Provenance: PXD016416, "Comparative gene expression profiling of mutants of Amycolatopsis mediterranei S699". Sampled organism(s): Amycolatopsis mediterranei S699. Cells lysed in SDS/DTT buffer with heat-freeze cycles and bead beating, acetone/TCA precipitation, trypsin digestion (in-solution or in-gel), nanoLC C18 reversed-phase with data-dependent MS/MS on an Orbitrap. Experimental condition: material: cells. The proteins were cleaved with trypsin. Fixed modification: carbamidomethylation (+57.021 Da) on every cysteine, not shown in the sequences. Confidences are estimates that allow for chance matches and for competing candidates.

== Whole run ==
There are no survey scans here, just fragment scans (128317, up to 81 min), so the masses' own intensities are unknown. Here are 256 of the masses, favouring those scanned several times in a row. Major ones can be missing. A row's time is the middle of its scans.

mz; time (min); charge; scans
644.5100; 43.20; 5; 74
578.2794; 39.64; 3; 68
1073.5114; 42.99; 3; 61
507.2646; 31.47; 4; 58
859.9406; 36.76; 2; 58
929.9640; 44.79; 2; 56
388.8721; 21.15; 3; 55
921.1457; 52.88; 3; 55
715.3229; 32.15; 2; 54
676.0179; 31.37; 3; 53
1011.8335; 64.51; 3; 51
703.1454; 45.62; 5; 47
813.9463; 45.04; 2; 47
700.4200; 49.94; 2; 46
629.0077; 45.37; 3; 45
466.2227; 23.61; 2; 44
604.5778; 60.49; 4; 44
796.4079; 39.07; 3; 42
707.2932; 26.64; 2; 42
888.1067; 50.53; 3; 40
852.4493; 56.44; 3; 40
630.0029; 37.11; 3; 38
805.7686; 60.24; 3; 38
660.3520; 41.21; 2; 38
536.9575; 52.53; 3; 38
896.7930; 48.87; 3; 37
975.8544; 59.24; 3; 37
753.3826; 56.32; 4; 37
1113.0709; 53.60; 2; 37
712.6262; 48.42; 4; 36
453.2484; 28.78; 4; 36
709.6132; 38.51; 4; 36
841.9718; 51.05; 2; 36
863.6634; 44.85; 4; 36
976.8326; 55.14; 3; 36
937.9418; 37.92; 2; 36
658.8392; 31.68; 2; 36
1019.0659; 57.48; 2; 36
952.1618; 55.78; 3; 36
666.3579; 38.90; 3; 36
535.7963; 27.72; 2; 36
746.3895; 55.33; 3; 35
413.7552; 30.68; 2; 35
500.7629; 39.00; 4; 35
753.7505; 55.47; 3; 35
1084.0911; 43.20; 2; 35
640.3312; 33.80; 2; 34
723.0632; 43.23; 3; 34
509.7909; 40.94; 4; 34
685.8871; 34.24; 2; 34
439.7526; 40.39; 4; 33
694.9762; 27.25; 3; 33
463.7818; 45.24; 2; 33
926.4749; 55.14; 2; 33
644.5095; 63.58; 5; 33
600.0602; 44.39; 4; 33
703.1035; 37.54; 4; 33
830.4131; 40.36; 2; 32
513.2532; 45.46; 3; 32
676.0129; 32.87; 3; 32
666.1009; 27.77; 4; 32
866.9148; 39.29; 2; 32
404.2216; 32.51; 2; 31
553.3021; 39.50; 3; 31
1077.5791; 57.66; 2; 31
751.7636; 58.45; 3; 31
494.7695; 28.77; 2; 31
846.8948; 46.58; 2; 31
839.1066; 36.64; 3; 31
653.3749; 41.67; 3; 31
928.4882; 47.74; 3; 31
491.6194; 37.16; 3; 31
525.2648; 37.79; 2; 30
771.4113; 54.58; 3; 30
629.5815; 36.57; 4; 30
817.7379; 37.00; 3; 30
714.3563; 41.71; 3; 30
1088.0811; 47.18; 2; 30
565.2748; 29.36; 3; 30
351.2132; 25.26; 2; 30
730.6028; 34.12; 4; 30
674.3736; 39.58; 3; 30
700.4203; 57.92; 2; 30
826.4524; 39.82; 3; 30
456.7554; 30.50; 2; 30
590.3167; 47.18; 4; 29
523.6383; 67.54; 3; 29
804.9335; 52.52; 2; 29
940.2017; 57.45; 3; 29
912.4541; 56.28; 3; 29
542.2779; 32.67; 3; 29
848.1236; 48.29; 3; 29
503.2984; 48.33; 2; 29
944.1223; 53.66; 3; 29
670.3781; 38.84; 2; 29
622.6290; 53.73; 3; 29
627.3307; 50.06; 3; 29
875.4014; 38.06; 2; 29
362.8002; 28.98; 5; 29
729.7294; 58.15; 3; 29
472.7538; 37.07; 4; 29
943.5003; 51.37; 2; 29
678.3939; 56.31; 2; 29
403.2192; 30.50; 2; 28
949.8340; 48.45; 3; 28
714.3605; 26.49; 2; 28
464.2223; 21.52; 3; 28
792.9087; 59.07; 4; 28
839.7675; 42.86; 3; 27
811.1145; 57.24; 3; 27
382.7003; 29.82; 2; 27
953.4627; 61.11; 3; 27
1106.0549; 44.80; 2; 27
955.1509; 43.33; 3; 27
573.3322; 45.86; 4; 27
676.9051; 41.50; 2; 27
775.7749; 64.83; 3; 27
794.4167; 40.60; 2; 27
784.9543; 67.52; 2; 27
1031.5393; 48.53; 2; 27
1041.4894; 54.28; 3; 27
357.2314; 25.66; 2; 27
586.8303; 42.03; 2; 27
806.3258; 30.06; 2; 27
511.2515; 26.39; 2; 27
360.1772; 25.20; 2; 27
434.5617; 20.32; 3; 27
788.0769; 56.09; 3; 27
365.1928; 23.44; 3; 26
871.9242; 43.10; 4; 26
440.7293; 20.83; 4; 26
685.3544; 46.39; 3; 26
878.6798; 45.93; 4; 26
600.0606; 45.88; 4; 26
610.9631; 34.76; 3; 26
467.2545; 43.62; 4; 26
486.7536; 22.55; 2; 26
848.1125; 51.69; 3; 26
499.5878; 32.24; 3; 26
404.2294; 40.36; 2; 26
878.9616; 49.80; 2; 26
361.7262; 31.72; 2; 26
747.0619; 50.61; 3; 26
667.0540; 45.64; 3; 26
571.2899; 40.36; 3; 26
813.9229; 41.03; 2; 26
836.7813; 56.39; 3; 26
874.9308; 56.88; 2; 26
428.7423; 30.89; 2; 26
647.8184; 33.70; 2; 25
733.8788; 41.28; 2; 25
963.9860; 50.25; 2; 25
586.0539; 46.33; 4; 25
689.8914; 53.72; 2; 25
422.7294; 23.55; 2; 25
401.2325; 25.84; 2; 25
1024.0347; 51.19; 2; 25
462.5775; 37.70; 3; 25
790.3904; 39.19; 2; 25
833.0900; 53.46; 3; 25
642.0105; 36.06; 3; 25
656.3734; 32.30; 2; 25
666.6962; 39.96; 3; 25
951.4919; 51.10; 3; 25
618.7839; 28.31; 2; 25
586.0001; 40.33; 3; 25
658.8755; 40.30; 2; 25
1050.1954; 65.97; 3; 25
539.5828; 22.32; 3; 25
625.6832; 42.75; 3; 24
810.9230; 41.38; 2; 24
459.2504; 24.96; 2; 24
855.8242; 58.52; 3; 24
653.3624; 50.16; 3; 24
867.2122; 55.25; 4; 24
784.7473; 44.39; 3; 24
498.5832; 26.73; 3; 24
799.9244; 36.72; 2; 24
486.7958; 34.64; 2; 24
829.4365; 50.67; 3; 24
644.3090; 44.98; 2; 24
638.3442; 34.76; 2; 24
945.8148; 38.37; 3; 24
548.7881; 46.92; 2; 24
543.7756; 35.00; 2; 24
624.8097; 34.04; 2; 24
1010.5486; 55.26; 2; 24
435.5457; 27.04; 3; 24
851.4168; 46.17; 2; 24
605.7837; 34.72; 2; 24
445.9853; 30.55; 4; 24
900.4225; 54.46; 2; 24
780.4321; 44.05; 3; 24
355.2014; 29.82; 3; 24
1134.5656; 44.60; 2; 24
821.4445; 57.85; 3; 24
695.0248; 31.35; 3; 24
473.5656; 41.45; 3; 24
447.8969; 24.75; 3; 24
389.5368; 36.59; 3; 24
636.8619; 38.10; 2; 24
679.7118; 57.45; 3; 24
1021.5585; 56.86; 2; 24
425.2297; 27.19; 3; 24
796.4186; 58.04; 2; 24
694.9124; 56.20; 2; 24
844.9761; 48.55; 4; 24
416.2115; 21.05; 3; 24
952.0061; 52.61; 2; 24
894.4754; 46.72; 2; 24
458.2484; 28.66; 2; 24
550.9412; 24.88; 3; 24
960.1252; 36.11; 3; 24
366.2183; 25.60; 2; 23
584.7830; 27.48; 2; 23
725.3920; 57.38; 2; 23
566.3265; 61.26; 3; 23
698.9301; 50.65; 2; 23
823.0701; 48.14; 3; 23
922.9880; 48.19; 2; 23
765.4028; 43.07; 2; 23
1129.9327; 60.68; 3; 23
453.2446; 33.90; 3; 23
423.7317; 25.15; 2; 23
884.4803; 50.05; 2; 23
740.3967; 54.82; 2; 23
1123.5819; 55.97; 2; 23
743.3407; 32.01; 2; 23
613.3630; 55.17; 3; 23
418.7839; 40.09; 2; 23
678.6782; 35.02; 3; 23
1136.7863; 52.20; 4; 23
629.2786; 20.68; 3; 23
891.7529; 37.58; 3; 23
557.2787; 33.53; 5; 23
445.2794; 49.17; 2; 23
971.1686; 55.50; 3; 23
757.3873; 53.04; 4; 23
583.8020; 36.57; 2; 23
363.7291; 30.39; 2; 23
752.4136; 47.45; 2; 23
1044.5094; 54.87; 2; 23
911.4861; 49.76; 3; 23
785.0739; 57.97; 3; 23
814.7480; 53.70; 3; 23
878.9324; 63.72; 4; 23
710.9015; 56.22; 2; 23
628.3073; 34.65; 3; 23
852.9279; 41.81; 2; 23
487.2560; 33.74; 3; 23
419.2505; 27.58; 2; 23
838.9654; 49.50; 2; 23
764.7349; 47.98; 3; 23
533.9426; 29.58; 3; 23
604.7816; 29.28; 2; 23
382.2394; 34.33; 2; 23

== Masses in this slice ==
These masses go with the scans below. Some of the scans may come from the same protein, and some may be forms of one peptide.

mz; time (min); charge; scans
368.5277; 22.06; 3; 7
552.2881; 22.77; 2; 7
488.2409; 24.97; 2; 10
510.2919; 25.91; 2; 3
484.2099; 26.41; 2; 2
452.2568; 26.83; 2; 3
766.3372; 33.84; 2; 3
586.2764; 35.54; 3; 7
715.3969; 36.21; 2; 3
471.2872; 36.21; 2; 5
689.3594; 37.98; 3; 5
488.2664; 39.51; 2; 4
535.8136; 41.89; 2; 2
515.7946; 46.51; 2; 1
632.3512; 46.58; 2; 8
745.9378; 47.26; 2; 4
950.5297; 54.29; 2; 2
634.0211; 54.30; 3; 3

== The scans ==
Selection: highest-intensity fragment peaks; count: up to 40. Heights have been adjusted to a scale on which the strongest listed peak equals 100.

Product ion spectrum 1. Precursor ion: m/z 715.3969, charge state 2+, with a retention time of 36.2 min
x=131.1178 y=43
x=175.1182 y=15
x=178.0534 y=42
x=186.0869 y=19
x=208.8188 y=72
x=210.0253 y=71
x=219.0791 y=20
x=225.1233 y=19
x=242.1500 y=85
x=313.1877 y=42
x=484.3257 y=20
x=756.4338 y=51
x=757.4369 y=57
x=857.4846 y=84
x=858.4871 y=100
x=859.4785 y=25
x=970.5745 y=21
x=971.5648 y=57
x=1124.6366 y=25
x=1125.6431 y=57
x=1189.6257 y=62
Best match: IQAM(ox)ITGSQPLVR [confident]
Ion assignments:
ion	m/z
y1	175.1182
y4	484.3257
y7	756.4338
y8	857.4846
y9	970.5745
b2	242.1500
b3	313.1877
y11-CH4SO	1124.6366
b2-NH3	225.1233

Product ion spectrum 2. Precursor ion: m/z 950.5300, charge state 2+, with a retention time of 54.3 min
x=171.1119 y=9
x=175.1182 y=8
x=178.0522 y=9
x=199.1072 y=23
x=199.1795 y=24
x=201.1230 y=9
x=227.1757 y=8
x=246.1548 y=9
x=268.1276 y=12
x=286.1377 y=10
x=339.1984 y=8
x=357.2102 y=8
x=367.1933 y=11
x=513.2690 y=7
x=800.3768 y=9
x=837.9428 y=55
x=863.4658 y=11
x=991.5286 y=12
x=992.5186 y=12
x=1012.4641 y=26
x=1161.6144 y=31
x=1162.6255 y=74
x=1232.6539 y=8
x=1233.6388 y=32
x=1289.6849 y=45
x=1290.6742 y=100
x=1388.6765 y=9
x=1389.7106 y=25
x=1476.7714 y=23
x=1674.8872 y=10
Best match: ILPTSVGAGLEEVQFLAR [fairly confident]
Ion assignments:
ion	m/z
y1	175.1182
y2	246.1548
y8	991.5286
y10	1161.6144
y11	1232.6539
y12	1289.6849
b2	227.1757
a2	199.1795
internal PTS-H2O	268.1276
internal PTS	286.1377

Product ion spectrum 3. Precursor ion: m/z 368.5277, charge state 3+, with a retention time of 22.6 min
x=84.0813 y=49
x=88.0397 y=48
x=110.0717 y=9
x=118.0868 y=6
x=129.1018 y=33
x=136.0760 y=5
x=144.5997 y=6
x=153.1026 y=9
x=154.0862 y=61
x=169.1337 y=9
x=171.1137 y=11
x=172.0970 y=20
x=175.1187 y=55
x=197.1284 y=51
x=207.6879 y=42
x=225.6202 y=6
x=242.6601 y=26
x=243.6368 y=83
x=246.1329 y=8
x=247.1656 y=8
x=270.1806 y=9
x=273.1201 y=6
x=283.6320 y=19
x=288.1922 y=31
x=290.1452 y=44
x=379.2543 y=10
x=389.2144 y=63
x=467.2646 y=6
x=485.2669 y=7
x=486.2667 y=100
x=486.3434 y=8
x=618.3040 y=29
Best match: KVSTSDPVDR [fairly confident]
Ion assignments:
ion	m/z
y1	175.1187
y2	290.1452
y3	389.2144
y4	486.2667
y4++	243.6368
b6	618.3040
y2-NH3	273.1201
b5-H2O	485.2669
internal PV-CO	169.1337
internal PV	197.1284
imm. K-NH3	84.0813
imm. D	88.0397

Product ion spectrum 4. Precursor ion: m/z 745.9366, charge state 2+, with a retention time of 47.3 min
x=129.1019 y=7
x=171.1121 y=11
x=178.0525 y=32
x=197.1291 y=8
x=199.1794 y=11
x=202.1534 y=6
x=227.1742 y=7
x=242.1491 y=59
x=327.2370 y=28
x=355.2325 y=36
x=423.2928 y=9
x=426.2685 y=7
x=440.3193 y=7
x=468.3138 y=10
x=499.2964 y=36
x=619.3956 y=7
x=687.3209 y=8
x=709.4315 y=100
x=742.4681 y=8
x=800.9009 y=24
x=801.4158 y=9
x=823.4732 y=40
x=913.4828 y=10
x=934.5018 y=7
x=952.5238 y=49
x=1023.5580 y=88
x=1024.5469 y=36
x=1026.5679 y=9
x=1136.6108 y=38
Best match: LGALLAENPLPAGVR [confident]
Ion assignments:
ion	m/z
y5	499.2964
y7	709.4315
y8	823.4732
y9	952.5238
y10	1023.5580
b2	171.1121
b3	242.1491
b4	355.2325
b5	468.3138
y9-H2O	934.5018
a4	327.2370
a5	440.3193
internal LL-CO	199.1794
internal LL	227.1742

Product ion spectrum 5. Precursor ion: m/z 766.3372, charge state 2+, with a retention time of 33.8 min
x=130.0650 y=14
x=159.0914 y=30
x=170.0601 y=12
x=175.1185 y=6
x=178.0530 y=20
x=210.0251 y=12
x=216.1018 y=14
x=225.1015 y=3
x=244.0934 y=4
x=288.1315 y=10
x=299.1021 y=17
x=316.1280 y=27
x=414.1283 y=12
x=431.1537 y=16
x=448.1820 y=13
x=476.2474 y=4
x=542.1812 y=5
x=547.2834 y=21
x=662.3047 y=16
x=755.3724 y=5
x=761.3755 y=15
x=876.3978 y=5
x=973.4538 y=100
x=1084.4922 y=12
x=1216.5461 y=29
Best match: WEDQPDVDATAER [confident]
Ion assignments:
ion	m/z
y1	175.1185
y4	476.2474
y5	547.2834
y6	662.3047
y7	761.3755
y8	876.3978
y9	973.4538
y11	1216.5461
b2	316.1280
b3	431.1537
y10-NH3	1084.4922
b4-NH3	542.1812
a2	288.1315
internal DQ	244.0934
imm. W	159.0914

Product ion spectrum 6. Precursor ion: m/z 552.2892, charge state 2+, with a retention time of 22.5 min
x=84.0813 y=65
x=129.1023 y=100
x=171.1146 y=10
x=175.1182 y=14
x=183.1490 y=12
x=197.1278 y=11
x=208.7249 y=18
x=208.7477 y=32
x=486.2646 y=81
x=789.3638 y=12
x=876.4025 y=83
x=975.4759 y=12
Best match: KVSTSDPVDR [confident]
Ion assignments:
ion	m/z
y1	175.1182
y4	486.2646
y7	789.3638
y8	876.4025
y9	975.4759
internal PV	197.1278
imm. K-NH3	84.0813

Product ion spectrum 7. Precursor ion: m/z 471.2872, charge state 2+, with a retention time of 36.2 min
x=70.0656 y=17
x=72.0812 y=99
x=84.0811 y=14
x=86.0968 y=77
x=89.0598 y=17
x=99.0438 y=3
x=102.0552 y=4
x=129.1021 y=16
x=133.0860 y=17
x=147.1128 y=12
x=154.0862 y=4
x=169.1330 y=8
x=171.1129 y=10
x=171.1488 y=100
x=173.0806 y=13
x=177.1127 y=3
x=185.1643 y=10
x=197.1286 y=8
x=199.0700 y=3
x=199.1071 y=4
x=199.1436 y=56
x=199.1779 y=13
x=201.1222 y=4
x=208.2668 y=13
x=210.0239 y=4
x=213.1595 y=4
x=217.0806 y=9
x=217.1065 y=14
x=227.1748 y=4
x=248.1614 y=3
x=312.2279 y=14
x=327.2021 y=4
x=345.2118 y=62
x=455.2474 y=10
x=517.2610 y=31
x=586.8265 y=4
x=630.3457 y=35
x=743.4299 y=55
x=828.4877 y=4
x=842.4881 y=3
Best match: VVLLGDPTK [confident]
Ion assignments:
ion	m/z
y1	147.1128
y2	248.1614
y3	345.2118
y5	517.2610
y6	630.3457
y7	743.4299
b2	199.1436
b3	312.2279
y1-H2O	129.1021
y3-H2O	327.2021
a2	171.1488
internal LG	171.1129
internal VL-CO	185.1643
internal PT	199.1071
internal VL	213.1595
internal LL	227.1748
imm. P	70.0656
imm. V	72.0812
imm. K-NH3	84.0811
imm. L/I	86.0968

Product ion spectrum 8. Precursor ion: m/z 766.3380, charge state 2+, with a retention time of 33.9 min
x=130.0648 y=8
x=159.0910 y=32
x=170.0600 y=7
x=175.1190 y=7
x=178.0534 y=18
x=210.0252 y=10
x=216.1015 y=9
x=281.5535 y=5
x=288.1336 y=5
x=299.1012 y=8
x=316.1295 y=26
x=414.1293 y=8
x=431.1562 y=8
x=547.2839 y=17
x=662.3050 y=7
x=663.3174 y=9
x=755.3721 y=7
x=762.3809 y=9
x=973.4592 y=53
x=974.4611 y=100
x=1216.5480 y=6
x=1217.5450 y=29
The same precursor as scan 5 and at about the same time. The peaks in common include scan 5's b2, b3, y1, y5, y6, y9 and y11.
Best match: WEDQPDVDATAER [confident]
Ion assignments:
ion	m/z
y1	175.1190
y5	547.2839
y6	662.3050
y9	973.4592
y11	1216.5480
b2	316.1295
b3	431.1562
a2	288.1336
imm. W	159.0910

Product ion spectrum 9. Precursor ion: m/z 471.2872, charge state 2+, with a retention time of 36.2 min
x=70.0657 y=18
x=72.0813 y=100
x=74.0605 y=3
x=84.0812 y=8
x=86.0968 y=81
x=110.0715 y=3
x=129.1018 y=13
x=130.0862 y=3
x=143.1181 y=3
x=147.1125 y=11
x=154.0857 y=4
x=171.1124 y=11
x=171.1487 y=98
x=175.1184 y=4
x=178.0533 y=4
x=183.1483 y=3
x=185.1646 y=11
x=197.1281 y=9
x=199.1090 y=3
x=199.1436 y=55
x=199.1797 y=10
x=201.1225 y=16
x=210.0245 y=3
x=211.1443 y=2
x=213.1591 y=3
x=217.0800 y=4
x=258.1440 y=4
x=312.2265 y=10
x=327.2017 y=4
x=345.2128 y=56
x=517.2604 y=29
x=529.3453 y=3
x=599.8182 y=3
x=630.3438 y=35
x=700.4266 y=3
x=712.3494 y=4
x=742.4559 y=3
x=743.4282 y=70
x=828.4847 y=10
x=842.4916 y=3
Same precursor as scan 7 and at about the same time. Shared peaks include that scan's b2, b3, y1, y3, y5, y6 and y7.
Best match: VVLLGDPTK [confident]
Ion assignments:
ion	m/z
y1	147.1125
y3	345.2128
y5	517.2604
y6	630.3438
y7	743.4282
y8	842.4916
b2	199.1436
b3	312.2265
y1-H2O	129.1018
y1-NH3	130.0862
y3-H2O	327.2017
a2	171.1487
internal LG-CO	143.1181
internal LG	171.1124
internal VL-CO	185.1646
internal PT	199.1090
internal VL	213.1591
imm. P	70.0657
imm. V	72.0813
imm. T	74.0605
imm. K-NH3	84.0812
imm. L/I	86.0968

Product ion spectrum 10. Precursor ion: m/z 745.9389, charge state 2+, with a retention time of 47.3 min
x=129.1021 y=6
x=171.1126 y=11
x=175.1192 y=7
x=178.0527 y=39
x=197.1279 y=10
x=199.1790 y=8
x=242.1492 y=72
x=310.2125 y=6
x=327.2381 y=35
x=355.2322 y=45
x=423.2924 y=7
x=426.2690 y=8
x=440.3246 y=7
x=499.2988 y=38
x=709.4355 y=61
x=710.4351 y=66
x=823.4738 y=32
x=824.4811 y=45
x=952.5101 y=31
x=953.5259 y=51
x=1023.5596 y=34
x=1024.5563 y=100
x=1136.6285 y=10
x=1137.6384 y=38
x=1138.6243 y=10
Same precursor as scan 4 and at about the same time. Shared peaks include that scan's b2, b3, b4, y5, y7, y8, y9 and y10.
Best match: LGALLAENPLPAGVR [confident]
Ion assignments:
ion	m/z
y1	175.1192
y5	499.2988
y7	709.4355
y8	823.4738
y9	952.5101
y10	1023.5596
y11	1136.6285
b2	171.1126
b3	242.1492
b4	355.2322
a4	327.2381

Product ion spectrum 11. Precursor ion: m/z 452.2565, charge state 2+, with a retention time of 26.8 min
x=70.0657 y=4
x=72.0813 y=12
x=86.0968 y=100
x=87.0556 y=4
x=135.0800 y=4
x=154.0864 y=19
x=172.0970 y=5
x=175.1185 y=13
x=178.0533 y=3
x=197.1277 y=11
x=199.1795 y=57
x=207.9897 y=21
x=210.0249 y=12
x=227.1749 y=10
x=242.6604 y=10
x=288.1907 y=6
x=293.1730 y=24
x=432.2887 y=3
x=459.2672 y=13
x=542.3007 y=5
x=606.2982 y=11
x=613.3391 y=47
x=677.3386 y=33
Best match: LIAM(ox)GQVR [confident]
Ion assignments:
ion	m/z
y1	175.1185
y4	459.2672
y5	606.2982
y6	677.3386
b2	227.1749
y5-CH4SO	542.3007
y6-CH4SO	613.3391
a2	199.1795
imm. V	72.0813
imm. L/I	86.0968

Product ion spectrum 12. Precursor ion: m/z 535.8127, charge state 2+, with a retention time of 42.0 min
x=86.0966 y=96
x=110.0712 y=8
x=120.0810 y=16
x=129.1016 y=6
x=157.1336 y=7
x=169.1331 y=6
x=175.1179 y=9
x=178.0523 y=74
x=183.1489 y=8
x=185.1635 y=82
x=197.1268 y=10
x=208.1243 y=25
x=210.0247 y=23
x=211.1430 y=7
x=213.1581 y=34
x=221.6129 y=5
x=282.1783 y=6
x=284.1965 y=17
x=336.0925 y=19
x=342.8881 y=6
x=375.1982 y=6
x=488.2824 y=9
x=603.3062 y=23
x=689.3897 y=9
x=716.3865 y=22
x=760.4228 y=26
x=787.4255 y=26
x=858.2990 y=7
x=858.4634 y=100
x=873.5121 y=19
Best match: VIAALDLAER [confident]
Ion assignments:
ion	m/z
y1	175.1179
y3	375.1982
y4	488.2824
y5	603.3062
y6	716.3865
y7	787.4255
y8	858.4634
b2	213.1581
b3	284.1965
a2	185.1635
imm. L/I	86.0966

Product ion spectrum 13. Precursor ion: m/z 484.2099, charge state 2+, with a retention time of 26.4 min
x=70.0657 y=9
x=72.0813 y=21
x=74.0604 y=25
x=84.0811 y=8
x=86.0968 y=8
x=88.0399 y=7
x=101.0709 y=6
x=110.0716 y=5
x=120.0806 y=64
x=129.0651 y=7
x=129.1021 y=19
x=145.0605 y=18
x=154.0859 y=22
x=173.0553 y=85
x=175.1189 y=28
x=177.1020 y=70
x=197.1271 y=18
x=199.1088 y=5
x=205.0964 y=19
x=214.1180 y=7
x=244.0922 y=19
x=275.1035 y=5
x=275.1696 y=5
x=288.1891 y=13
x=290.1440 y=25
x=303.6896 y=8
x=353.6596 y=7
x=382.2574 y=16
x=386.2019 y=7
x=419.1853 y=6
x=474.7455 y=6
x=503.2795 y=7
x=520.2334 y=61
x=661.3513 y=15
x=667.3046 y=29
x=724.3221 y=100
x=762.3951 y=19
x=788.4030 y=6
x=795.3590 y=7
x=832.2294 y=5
Best match: DGAGFTEDR [confident]
Ion assignments:
ion	m/z
y1	175.1189
y2	290.1440
y3	419.1853
y4	520.2334
y5	667.3046
y6	724.3221
y7	795.3590
b2	173.0553
b3	244.0922
y6-H2O++	353.6596
a1	88.0399
a2	145.0605
internal GA-CO	101.0709
internal GA	129.0651
internal GF-CO	177.1020
internal GF	205.0964
imm. T	74.0604
imm. F	120.0806

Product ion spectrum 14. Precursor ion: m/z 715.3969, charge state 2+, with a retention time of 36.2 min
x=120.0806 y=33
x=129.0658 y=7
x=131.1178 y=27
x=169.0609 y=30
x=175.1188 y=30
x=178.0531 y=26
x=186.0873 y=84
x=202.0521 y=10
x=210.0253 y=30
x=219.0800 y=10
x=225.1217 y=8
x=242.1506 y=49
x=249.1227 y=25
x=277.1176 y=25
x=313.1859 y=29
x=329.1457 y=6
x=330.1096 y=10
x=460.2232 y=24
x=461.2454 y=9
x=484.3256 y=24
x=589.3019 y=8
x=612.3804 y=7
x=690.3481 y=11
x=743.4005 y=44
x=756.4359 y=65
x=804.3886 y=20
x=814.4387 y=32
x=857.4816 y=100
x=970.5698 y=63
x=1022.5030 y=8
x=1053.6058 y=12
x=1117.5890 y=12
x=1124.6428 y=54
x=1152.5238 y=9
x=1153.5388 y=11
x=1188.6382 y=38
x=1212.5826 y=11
Same precursor as scan 1 and at about the same time. Shared peaks include scan 1's b2, b3, y1, y4, y7, y8 and y9.
Best match: IQAM(ox)ITGSQPLVR [confident]
Ion assignments:
ion	m/z
y1	175.1188
y4	484.3256
y5	612.3804
y7	756.4359
y8	857.4816
y9	970.5698
y10	1117.5890
y11	1188.6382
b2	242.1506
b3	313.1859
b4	460.2232
y10-CH4SO	1053.6058
y11-CH4SO	1124.6428
b2-NH3	225.1217
internal AM(ox)	219.0800

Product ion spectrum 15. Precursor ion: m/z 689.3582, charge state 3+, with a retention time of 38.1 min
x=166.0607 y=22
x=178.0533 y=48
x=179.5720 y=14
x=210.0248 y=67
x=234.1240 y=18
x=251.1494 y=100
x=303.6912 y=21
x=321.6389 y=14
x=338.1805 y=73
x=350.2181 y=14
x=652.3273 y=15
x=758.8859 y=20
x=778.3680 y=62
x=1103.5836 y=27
Best match: LHVEAPSTEPVKPLDDYR [fairly confident]
Ion assignments:
ion	m/z
y2	338.1805
y6	778.3680
y13++	758.8859
b2	251.1494
b3	350.2181

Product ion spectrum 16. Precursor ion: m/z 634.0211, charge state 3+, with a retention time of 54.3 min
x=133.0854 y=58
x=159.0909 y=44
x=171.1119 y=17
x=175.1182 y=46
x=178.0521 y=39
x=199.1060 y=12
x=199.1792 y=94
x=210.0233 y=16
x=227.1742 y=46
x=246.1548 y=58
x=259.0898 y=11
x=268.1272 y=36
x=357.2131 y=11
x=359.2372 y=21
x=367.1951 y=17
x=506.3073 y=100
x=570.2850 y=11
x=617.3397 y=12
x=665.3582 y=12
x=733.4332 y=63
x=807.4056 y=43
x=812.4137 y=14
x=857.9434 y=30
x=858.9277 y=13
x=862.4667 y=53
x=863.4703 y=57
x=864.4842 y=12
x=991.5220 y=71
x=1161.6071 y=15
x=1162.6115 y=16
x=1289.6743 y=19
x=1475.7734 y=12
Same neutral mass as scan 2, in a different charge state and at about the same time. The peaks in common include that scan's b2, y1, y2, y8, y10 and y12.
Best match: ILPTSVGAGLEEVQFLAR [confident]
Ion assignments:
ion	m/z
y1	175.1182
y2	246.1548
y3	359.2372
y4	506.3073
y6	733.4332
y7	862.4667
y8	991.5220
y10	1161.6071
y12	1289.6743
y14	1475.7734
b2	227.1742
y5-NH3	617.3397
a2	199.1792
internal GL	171.1119
internal PT	199.1060
internal EE	259.0898
y7 isotope	863.4703
y10 isotope	1162.6115

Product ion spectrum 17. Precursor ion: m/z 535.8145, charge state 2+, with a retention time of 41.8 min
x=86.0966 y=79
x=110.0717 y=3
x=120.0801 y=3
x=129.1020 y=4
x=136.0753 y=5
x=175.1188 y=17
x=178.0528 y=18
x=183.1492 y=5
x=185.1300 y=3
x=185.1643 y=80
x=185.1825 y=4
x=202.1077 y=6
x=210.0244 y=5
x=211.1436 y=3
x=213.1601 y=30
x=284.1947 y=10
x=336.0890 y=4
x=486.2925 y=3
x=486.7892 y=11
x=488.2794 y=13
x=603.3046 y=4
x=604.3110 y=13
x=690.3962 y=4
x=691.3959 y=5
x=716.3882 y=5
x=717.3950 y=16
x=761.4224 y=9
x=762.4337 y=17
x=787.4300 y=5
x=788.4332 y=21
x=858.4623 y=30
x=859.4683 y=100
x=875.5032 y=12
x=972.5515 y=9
Same precursor as scan 12 and at about the same time. Shared peaks include scan 12's b2, b3, y1, y4, y5, y6, y7 and y8.
Best match: VIAALDLAER [confident]
Ion assignments:
ion	m/z
y1	175.1188
y4	488.2794
y5	603.3046
y6	716.3882
y7	787.4300
y8	858.4623
b2	213.1601
b3	284.1947
a2	185.1643
imm. L/I	86.0966

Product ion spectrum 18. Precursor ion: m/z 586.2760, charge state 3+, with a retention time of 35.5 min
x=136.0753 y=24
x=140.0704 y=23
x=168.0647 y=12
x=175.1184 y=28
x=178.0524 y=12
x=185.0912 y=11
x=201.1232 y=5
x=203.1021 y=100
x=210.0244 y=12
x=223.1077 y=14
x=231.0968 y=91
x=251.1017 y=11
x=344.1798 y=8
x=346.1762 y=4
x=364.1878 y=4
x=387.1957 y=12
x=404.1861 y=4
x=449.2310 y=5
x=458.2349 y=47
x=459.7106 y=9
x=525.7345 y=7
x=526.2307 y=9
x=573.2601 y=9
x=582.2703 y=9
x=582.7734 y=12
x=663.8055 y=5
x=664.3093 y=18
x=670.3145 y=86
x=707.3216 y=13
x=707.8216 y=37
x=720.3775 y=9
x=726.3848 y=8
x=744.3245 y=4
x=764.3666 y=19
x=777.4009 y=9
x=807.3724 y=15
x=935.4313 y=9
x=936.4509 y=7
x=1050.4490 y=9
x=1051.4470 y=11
Best match: TELSYLDQHPDAPDR [confident]
Ion assignments:
ion	m/z
y1	175.1184
y3	387.1957
y4	458.2349
y5	573.2601
y6	670.3145
y7	807.3724
y7++	404.1861
y8	935.4313
y9	1050.4490
y9++	525.7345
y10++	582.2703
y11++	663.8055
y12++	707.3216
b2	231.0968
b3	344.1798
y8-NH3++	459.7106
a2	203.1021
internal LS	201.1232
internal SY-CO	223.1077
internal SY	251.1017
internal LSY-H2O	346.1762
internal LSY	364.1878
imm. Y	136.0753
y10++ isotope	582.7734
y9 isotope	1051.4470

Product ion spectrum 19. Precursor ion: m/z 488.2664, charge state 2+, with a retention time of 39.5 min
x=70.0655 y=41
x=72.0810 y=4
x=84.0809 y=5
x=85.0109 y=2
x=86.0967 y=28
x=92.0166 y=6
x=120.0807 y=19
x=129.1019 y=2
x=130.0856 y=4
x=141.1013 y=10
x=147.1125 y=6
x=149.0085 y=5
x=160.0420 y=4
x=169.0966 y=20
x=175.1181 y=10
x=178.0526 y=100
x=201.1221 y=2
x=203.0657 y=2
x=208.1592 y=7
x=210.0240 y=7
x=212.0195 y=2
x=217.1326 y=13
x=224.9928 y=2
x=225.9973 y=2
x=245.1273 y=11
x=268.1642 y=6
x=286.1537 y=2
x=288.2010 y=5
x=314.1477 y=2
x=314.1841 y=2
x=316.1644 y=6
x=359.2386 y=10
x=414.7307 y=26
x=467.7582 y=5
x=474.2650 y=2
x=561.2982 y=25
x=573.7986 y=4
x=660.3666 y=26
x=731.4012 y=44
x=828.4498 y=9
Best match: FPAVSDLAR [confident]
Ion assignments:
ion	m/z
y1	175.1181
y3	359.2386
y4	474.2650
y5	561.2982
y6	660.3666
y7	731.4012
y8	828.4498
y8++	414.7307
b2	245.1273
b3	316.1644
a2	217.1326
internal PA-CO	141.1013
internal PA	169.0966
internal SD	203.0657
internal PAV	268.1642
imm. P	70.0655
imm. V	72.0810
imm. L/I	86.0967
imm. F	120.0807

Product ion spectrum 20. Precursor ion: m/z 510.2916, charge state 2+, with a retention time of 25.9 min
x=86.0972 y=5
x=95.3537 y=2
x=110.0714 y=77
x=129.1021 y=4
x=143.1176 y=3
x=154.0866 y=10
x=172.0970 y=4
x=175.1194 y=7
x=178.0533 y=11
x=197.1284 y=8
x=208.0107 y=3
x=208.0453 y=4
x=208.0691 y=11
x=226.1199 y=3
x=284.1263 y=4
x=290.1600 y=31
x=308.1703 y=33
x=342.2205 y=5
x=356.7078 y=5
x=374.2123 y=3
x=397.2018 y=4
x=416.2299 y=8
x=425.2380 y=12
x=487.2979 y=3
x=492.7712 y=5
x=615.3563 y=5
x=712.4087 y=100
Best match: GLHPQIAQR [confident]
Ion assignments:
ion	m/z
y1	175.1194
y3	374.2123
y4	487.2979
y5	615.3563
y6	712.4087
y6++	356.7078
y7++	425.2380
b3	308.1703
b3-H2O	290.1600
a2	143.1176
internal PQ	226.1199
imm. L/I	86.0972
imm. H	110.0714

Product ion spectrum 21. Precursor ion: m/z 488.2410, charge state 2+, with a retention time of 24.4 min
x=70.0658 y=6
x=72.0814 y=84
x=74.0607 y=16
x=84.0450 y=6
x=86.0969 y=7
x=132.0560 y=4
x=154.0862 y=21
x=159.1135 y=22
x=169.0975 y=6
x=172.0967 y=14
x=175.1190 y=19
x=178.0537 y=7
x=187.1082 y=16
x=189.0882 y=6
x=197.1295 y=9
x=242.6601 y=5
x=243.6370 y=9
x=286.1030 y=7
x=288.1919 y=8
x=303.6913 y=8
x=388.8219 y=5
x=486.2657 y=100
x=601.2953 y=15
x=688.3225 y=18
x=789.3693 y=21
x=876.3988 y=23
Compared with scan 3, this peptide measures about 128.09 Da lighter. Shared peaks include that scan's y1, y4 and y4++.
Best match: VSTSDPVDR [confident]
Ion assignments:
ion	m/z
y1	175.1190
y4	486.2657
y4++	243.6370
y5	601.2953
y6	688.3225
y7	789.3693
y8	876.3988
b2	187.1082
b2-H2O	169.0975
a2	159.1135
internal ST	189.0882
internal PV	197.1295
imm. P	70.0658
imm. V	72.0814
imm. T	74.0607

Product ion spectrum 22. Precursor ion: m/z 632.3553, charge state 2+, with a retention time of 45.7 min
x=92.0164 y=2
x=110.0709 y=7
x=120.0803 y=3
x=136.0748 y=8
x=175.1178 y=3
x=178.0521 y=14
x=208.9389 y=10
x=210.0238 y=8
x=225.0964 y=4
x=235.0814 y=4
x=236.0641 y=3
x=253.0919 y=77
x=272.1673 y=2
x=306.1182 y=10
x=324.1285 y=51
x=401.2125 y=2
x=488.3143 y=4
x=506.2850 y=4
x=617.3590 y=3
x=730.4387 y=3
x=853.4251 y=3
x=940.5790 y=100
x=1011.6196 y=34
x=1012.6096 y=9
Best match: DHAPLLEVLTR [confident]
Ion assignments:
ion	m/z
y1	175.1178
y4	488.3143
y5	617.3590
y6	730.4387
y8	940.5790
y9	1011.6196
b2	253.0919
b3	324.1285
b2-H2O	235.0814
b3-H2O	306.1182
a2	225.0964
imm. H	110.0709

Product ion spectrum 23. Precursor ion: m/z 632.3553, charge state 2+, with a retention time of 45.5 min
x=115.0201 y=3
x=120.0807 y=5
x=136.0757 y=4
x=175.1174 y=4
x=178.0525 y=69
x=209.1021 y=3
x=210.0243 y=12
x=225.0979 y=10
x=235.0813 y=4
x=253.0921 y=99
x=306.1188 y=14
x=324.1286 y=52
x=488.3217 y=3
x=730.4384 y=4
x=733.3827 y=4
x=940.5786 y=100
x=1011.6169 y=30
The same precursor as scan 22 and at about the same time. The peaks in common include that scan's b2, b3, y1, y4, y6, y8 and y9.
Best match: DHAPLLEVLTR [confident]
Ion assignments:
ion	m/z
y1	175.1174
y4	488.3217
y6	730.4384
y8	940.5786
y9	1011.6169
b2	253.0921
b3	324.1286
b2-H2O	235.0813
b3-H2O	306.1188
a2	225.0979
internal HA	209.1021

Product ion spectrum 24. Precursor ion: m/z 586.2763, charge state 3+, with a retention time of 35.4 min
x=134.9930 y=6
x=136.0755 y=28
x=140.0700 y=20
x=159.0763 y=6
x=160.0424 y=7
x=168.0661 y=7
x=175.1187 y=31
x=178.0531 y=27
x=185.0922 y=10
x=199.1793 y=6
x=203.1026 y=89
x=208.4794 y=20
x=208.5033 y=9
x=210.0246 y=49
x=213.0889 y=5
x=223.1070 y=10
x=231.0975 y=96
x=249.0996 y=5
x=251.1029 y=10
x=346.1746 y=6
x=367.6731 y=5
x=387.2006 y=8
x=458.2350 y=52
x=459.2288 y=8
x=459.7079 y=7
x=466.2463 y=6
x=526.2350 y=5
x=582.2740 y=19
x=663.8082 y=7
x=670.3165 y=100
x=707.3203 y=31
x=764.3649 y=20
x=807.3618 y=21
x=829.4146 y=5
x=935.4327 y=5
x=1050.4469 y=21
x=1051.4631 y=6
Same precursor as scan 18 and at about the same time. Shared peaks include scan 18's y4, y6, y7, y8, y9, y10++, y11++ and y12++.
Best match: TELSYLDQHPDAPDR [confident]
Ion assignments:
ion	m/z
y1	175.1187
y3	387.2006
y4	458.2350
y6	670.3165
y7	807.3618
y8	935.4327
y9	1050.4469
y10++	582.2740
y11++	663.8082
y12++	707.3203
b2	231.0975
y8-NH3++	459.7079
b2-H2O	213.0889
a2	203.1026
internal SY-CO	223.1070
internal SY	251.1029
imm. Y	136.0755

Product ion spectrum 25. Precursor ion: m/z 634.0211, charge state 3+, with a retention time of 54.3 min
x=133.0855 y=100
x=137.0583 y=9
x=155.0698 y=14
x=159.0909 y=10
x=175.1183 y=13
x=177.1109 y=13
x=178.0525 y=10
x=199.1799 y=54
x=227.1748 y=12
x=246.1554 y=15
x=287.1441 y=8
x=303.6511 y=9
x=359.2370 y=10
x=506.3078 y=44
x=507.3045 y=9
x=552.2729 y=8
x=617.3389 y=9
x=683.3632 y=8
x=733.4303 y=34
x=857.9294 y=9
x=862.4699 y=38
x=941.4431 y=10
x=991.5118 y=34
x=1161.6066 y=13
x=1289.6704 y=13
Same precursor as scan 16 and at about the same time. Shared peaks include that scan's y2, y3, y4, y6, y7, y8, y10 and y12.
Best match: ILPTSVGAGLEEVQFLAR [confident]
Ion assignments:
ion	m/z
y1	175.1183
y2	246.1554
y3	359.2370
y4	506.3078
y6	733.4303
y7	862.4699
y8	991.5118
y10	1161.6066
y12	1289.6704
b2	227.1748
y5-NH3	617.3389
a2	199.1799

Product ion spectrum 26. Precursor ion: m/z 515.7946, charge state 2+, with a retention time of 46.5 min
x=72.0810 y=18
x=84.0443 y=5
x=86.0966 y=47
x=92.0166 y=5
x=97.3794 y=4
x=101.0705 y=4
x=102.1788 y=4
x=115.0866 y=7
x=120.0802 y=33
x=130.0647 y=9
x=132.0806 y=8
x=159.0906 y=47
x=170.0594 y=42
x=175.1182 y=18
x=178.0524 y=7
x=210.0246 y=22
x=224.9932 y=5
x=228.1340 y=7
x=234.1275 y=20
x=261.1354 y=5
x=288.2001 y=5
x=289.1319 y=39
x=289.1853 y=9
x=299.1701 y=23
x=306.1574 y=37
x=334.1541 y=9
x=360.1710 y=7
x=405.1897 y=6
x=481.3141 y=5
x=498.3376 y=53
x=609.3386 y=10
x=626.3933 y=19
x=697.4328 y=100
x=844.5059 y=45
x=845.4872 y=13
Best match: WFAQPLLR [confident]
Ion assignments:
ion	m/z
y1	175.1182
y2	288.2001
y4	498.3376
y5	626.3933
y6	697.4328
y7	844.5059
b2	334.1541
b3	405.1897
y4-NH3	481.3141
a2	306.1574
imm. Q-NH3	84.0443
imm. L/I	86.0966
imm. Q	101.0705
imm. F	120.0802
imm. W	159.0906

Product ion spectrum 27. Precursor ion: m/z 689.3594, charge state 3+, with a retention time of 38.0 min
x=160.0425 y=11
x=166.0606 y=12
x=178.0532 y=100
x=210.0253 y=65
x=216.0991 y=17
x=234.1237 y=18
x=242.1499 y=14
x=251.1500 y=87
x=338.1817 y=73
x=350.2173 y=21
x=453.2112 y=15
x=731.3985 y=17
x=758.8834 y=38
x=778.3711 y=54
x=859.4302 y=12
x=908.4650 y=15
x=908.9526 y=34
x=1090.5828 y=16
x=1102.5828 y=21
Same precursor as scan 15 and at about the same time. Recurring here: scan 15's b2, b3, y2, y6 and y13++.
Best match: LHVEAPSTEPVKPLDDYR [fairly confident]
Ion assignments:
ion	m/z
y2	338.1817
y3	453.2112
y6	778.3711
y9	1102.5828
y13++	758.8834
y16++	908.4650
b2	251.1500
b3	350.2173

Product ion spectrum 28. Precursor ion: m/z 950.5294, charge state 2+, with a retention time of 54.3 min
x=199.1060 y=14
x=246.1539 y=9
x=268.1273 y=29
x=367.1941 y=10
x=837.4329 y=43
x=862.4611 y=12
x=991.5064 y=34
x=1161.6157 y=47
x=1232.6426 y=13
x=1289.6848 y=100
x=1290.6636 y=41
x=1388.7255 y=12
Same precursor as scan 2 and at about the same time. The peaks in common include that scan's y2, y8, y10, y11 and y12.
Best match: ILPTSVGAGLEEVQFLAR [fairly confident]
Ion assignments:
ion	m/z
y2	246.1539
y7	862.4611
y8	991.5064
y10	1161.6157
y11	1232.6426
y12	1289.6848
y13	1388.7255
y16++	837.4329
internal PT	199.1060

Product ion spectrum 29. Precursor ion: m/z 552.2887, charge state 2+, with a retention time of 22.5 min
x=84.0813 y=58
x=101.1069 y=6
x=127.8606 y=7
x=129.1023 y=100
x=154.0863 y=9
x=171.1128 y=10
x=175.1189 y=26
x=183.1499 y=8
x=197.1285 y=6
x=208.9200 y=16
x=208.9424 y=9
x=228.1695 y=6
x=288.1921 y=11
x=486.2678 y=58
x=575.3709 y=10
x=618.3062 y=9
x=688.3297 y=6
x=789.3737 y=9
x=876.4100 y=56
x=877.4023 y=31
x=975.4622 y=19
The same precursor as scan 6 and at about the same time. The peaks in common include scan 6's y1, y4, y7, y8 and y9.
Best match: KVSTSDPVDR [confident]
Ion assignments:
ion	m/z
y1	175.1189
y4	486.2678
y6	688.3297
y7	789.3737
y8	876.4100
y9	975.4622
b2	228.1695
b6	618.3062
a1	101.1069
internal PV	197.1285
imm. K-NH3	84.0813

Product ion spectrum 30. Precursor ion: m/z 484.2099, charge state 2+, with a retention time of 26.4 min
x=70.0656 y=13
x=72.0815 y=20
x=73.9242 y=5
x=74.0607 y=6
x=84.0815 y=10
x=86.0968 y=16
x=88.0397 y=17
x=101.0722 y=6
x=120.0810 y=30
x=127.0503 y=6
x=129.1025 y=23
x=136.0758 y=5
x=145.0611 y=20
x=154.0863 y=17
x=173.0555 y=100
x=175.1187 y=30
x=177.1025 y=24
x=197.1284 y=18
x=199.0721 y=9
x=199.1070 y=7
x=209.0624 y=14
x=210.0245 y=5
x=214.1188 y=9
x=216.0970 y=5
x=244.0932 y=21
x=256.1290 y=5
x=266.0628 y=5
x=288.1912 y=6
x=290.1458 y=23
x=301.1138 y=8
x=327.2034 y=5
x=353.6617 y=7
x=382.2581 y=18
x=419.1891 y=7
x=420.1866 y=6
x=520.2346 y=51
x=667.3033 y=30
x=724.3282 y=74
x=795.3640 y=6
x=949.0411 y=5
The same precursor as scan 13 and at about the same time. The peaks in common include that scan's b3, y1, y2, y3, y4, y5, y6 and y7.
Best match: DGAGFTEDR [confident]
Ion assignments:
ion	m/z
y1	175.1187
y2	290.1458
y3	419.1891
y4	520.2346
y5	667.3033
y6	724.3282
y7	795.3640
b2	173.0555
b3	244.0932
b4	301.1138
y6-H2O++	353.6617
a1	88.0397
a2	145.0611
a3	216.0970
imm. T	74.0607
imm. F	120.0810

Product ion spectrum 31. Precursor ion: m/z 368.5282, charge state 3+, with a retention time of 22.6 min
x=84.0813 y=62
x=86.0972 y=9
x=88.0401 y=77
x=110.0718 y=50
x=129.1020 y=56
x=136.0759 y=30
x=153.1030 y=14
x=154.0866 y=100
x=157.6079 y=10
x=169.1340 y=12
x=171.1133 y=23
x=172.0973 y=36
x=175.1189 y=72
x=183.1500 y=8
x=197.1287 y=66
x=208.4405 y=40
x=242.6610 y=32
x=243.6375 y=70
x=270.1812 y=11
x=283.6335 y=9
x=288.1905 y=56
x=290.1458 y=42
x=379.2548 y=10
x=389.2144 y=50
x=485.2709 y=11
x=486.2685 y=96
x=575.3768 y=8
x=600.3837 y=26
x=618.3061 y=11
The same neutral mass as scan 29, at another charge and at about the same time. Recurring here: that scan's b6, y1 and y4.
Best match: KVSTSDPVDR [fairly confident]
Ion assignments:
ion	m/z
y1	175.1189
y2	290.1458
y3	389.2144
y4	486.2685
y4++	243.6375
b6	618.3061
b5-H2O	485.2709
imm. K-NH3	84.0813
imm. D	88.0401

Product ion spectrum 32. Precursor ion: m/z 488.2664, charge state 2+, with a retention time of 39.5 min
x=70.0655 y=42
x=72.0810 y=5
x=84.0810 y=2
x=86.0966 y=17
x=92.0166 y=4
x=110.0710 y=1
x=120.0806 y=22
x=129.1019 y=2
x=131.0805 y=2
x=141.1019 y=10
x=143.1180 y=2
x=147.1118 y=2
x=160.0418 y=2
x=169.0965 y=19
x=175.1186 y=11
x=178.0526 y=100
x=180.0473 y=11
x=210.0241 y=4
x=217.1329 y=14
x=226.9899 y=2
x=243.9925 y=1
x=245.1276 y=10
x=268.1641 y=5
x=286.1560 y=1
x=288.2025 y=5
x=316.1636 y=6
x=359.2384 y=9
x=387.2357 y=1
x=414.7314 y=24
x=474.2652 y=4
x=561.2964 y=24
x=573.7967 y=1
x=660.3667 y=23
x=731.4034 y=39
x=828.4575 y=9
The same precursor as scan 19 and at about the same time. Recurring here: scan 19's y1, y3, y4, y5, y6, y7, y8 and y8++.
Best match: FPAVSDLAR [confident]
Ion assignments:
ion	m/z
y1	175.1186
y3	359.2384
y4	474.2652
y5	561.2964
y6	660.3667
y7	731.4034
y8	828.4575
y8++	414.7314
b2	245.1276
b3	316.1636
a2	217.1329
internal PA-CO	141.1019
internal PA	169.0965
internal PAV	268.1641
imm. P	70.0655
imm. V	72.0810
imm. L/I	86.0966
imm. F	120.0806

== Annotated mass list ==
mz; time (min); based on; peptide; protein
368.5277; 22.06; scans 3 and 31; KVSTSDPVDR; biotin carboxylase (A0A9R0NY31)
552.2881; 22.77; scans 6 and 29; KVSTSDPVDR; biotin carboxylase (A0A9R0NY31)
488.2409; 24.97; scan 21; VSTSDPVDR; biotin carboxylase (A0A9R0NY31)
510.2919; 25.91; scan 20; GLHPQIAQR; biotin carboxylase (A0A9R0NY31)
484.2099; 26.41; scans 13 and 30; DGAGFTEDR; biotin carboxylase (A0A9R0NY31)
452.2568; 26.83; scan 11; LIAM(ox)GQVR; biotin carboxylase (A0A9R0NY31)
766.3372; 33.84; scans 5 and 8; WEDQPDVDATAER; biotin carboxylase (A0A9R0NY31)
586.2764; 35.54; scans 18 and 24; TELSYLDQHPDAPDR; biotin carboxylase (A0A9R0NY31)
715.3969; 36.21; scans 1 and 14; IQAM(ox)ITGSQPLVR; biotin carboxylase (A0A9R0NY31)
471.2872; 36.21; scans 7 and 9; VVLLGDPTK; biotin carboxylase (A0A9R0NY31)
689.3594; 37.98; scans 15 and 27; LHVEAPSTEPVKPLDDYR; biotin carboxylase (A0A9R0NY31)
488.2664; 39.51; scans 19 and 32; FPAVSDLAR; biotin carboxylase (A0A9R0NY31)
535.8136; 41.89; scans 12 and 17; VIAALDLAER; biotin carboxylase (A0A9R0NY31)
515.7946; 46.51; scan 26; WFAQPLLR; biotin carboxylase (A0A9R0NY31)
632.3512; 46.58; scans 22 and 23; DHAPLLEVLTR; biotin carboxylase (A0A9R0NY31)
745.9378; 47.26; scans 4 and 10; LGALLAENPLPAGVR; biotin carboxylase (A0A9R0NY31)
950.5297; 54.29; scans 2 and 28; ILPTSVGAGLEEVQFLAR; biotin carboxylase (A0A9R0NY31)
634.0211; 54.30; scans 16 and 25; ILPTSVGAGLEEVQFLAR; biotin carboxylase (A0A9R0NY31)

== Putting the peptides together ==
- Scans 1, 2, 3, 4, 5, 6, 7, 8, 9, 10, 11, 12, 13, 14, 15, 16, 17, 18, 19, 20, 21, 22, 23, 24, 25, 26, 27, 28, 29, 30, 31 and 32: 16 peptides of biotin carboxylase (RAM_21220, A0A9R0NY31). These scans cover residues 866-874, 880-887, 899-913, 917-929, 941-951, 1019-1046, 1069-1077, 1081-1089, 1126-1133, 1202-1219, 1244-1261, 1335-1343, 1356-1365 and 1514-1523 of its 1825 residues.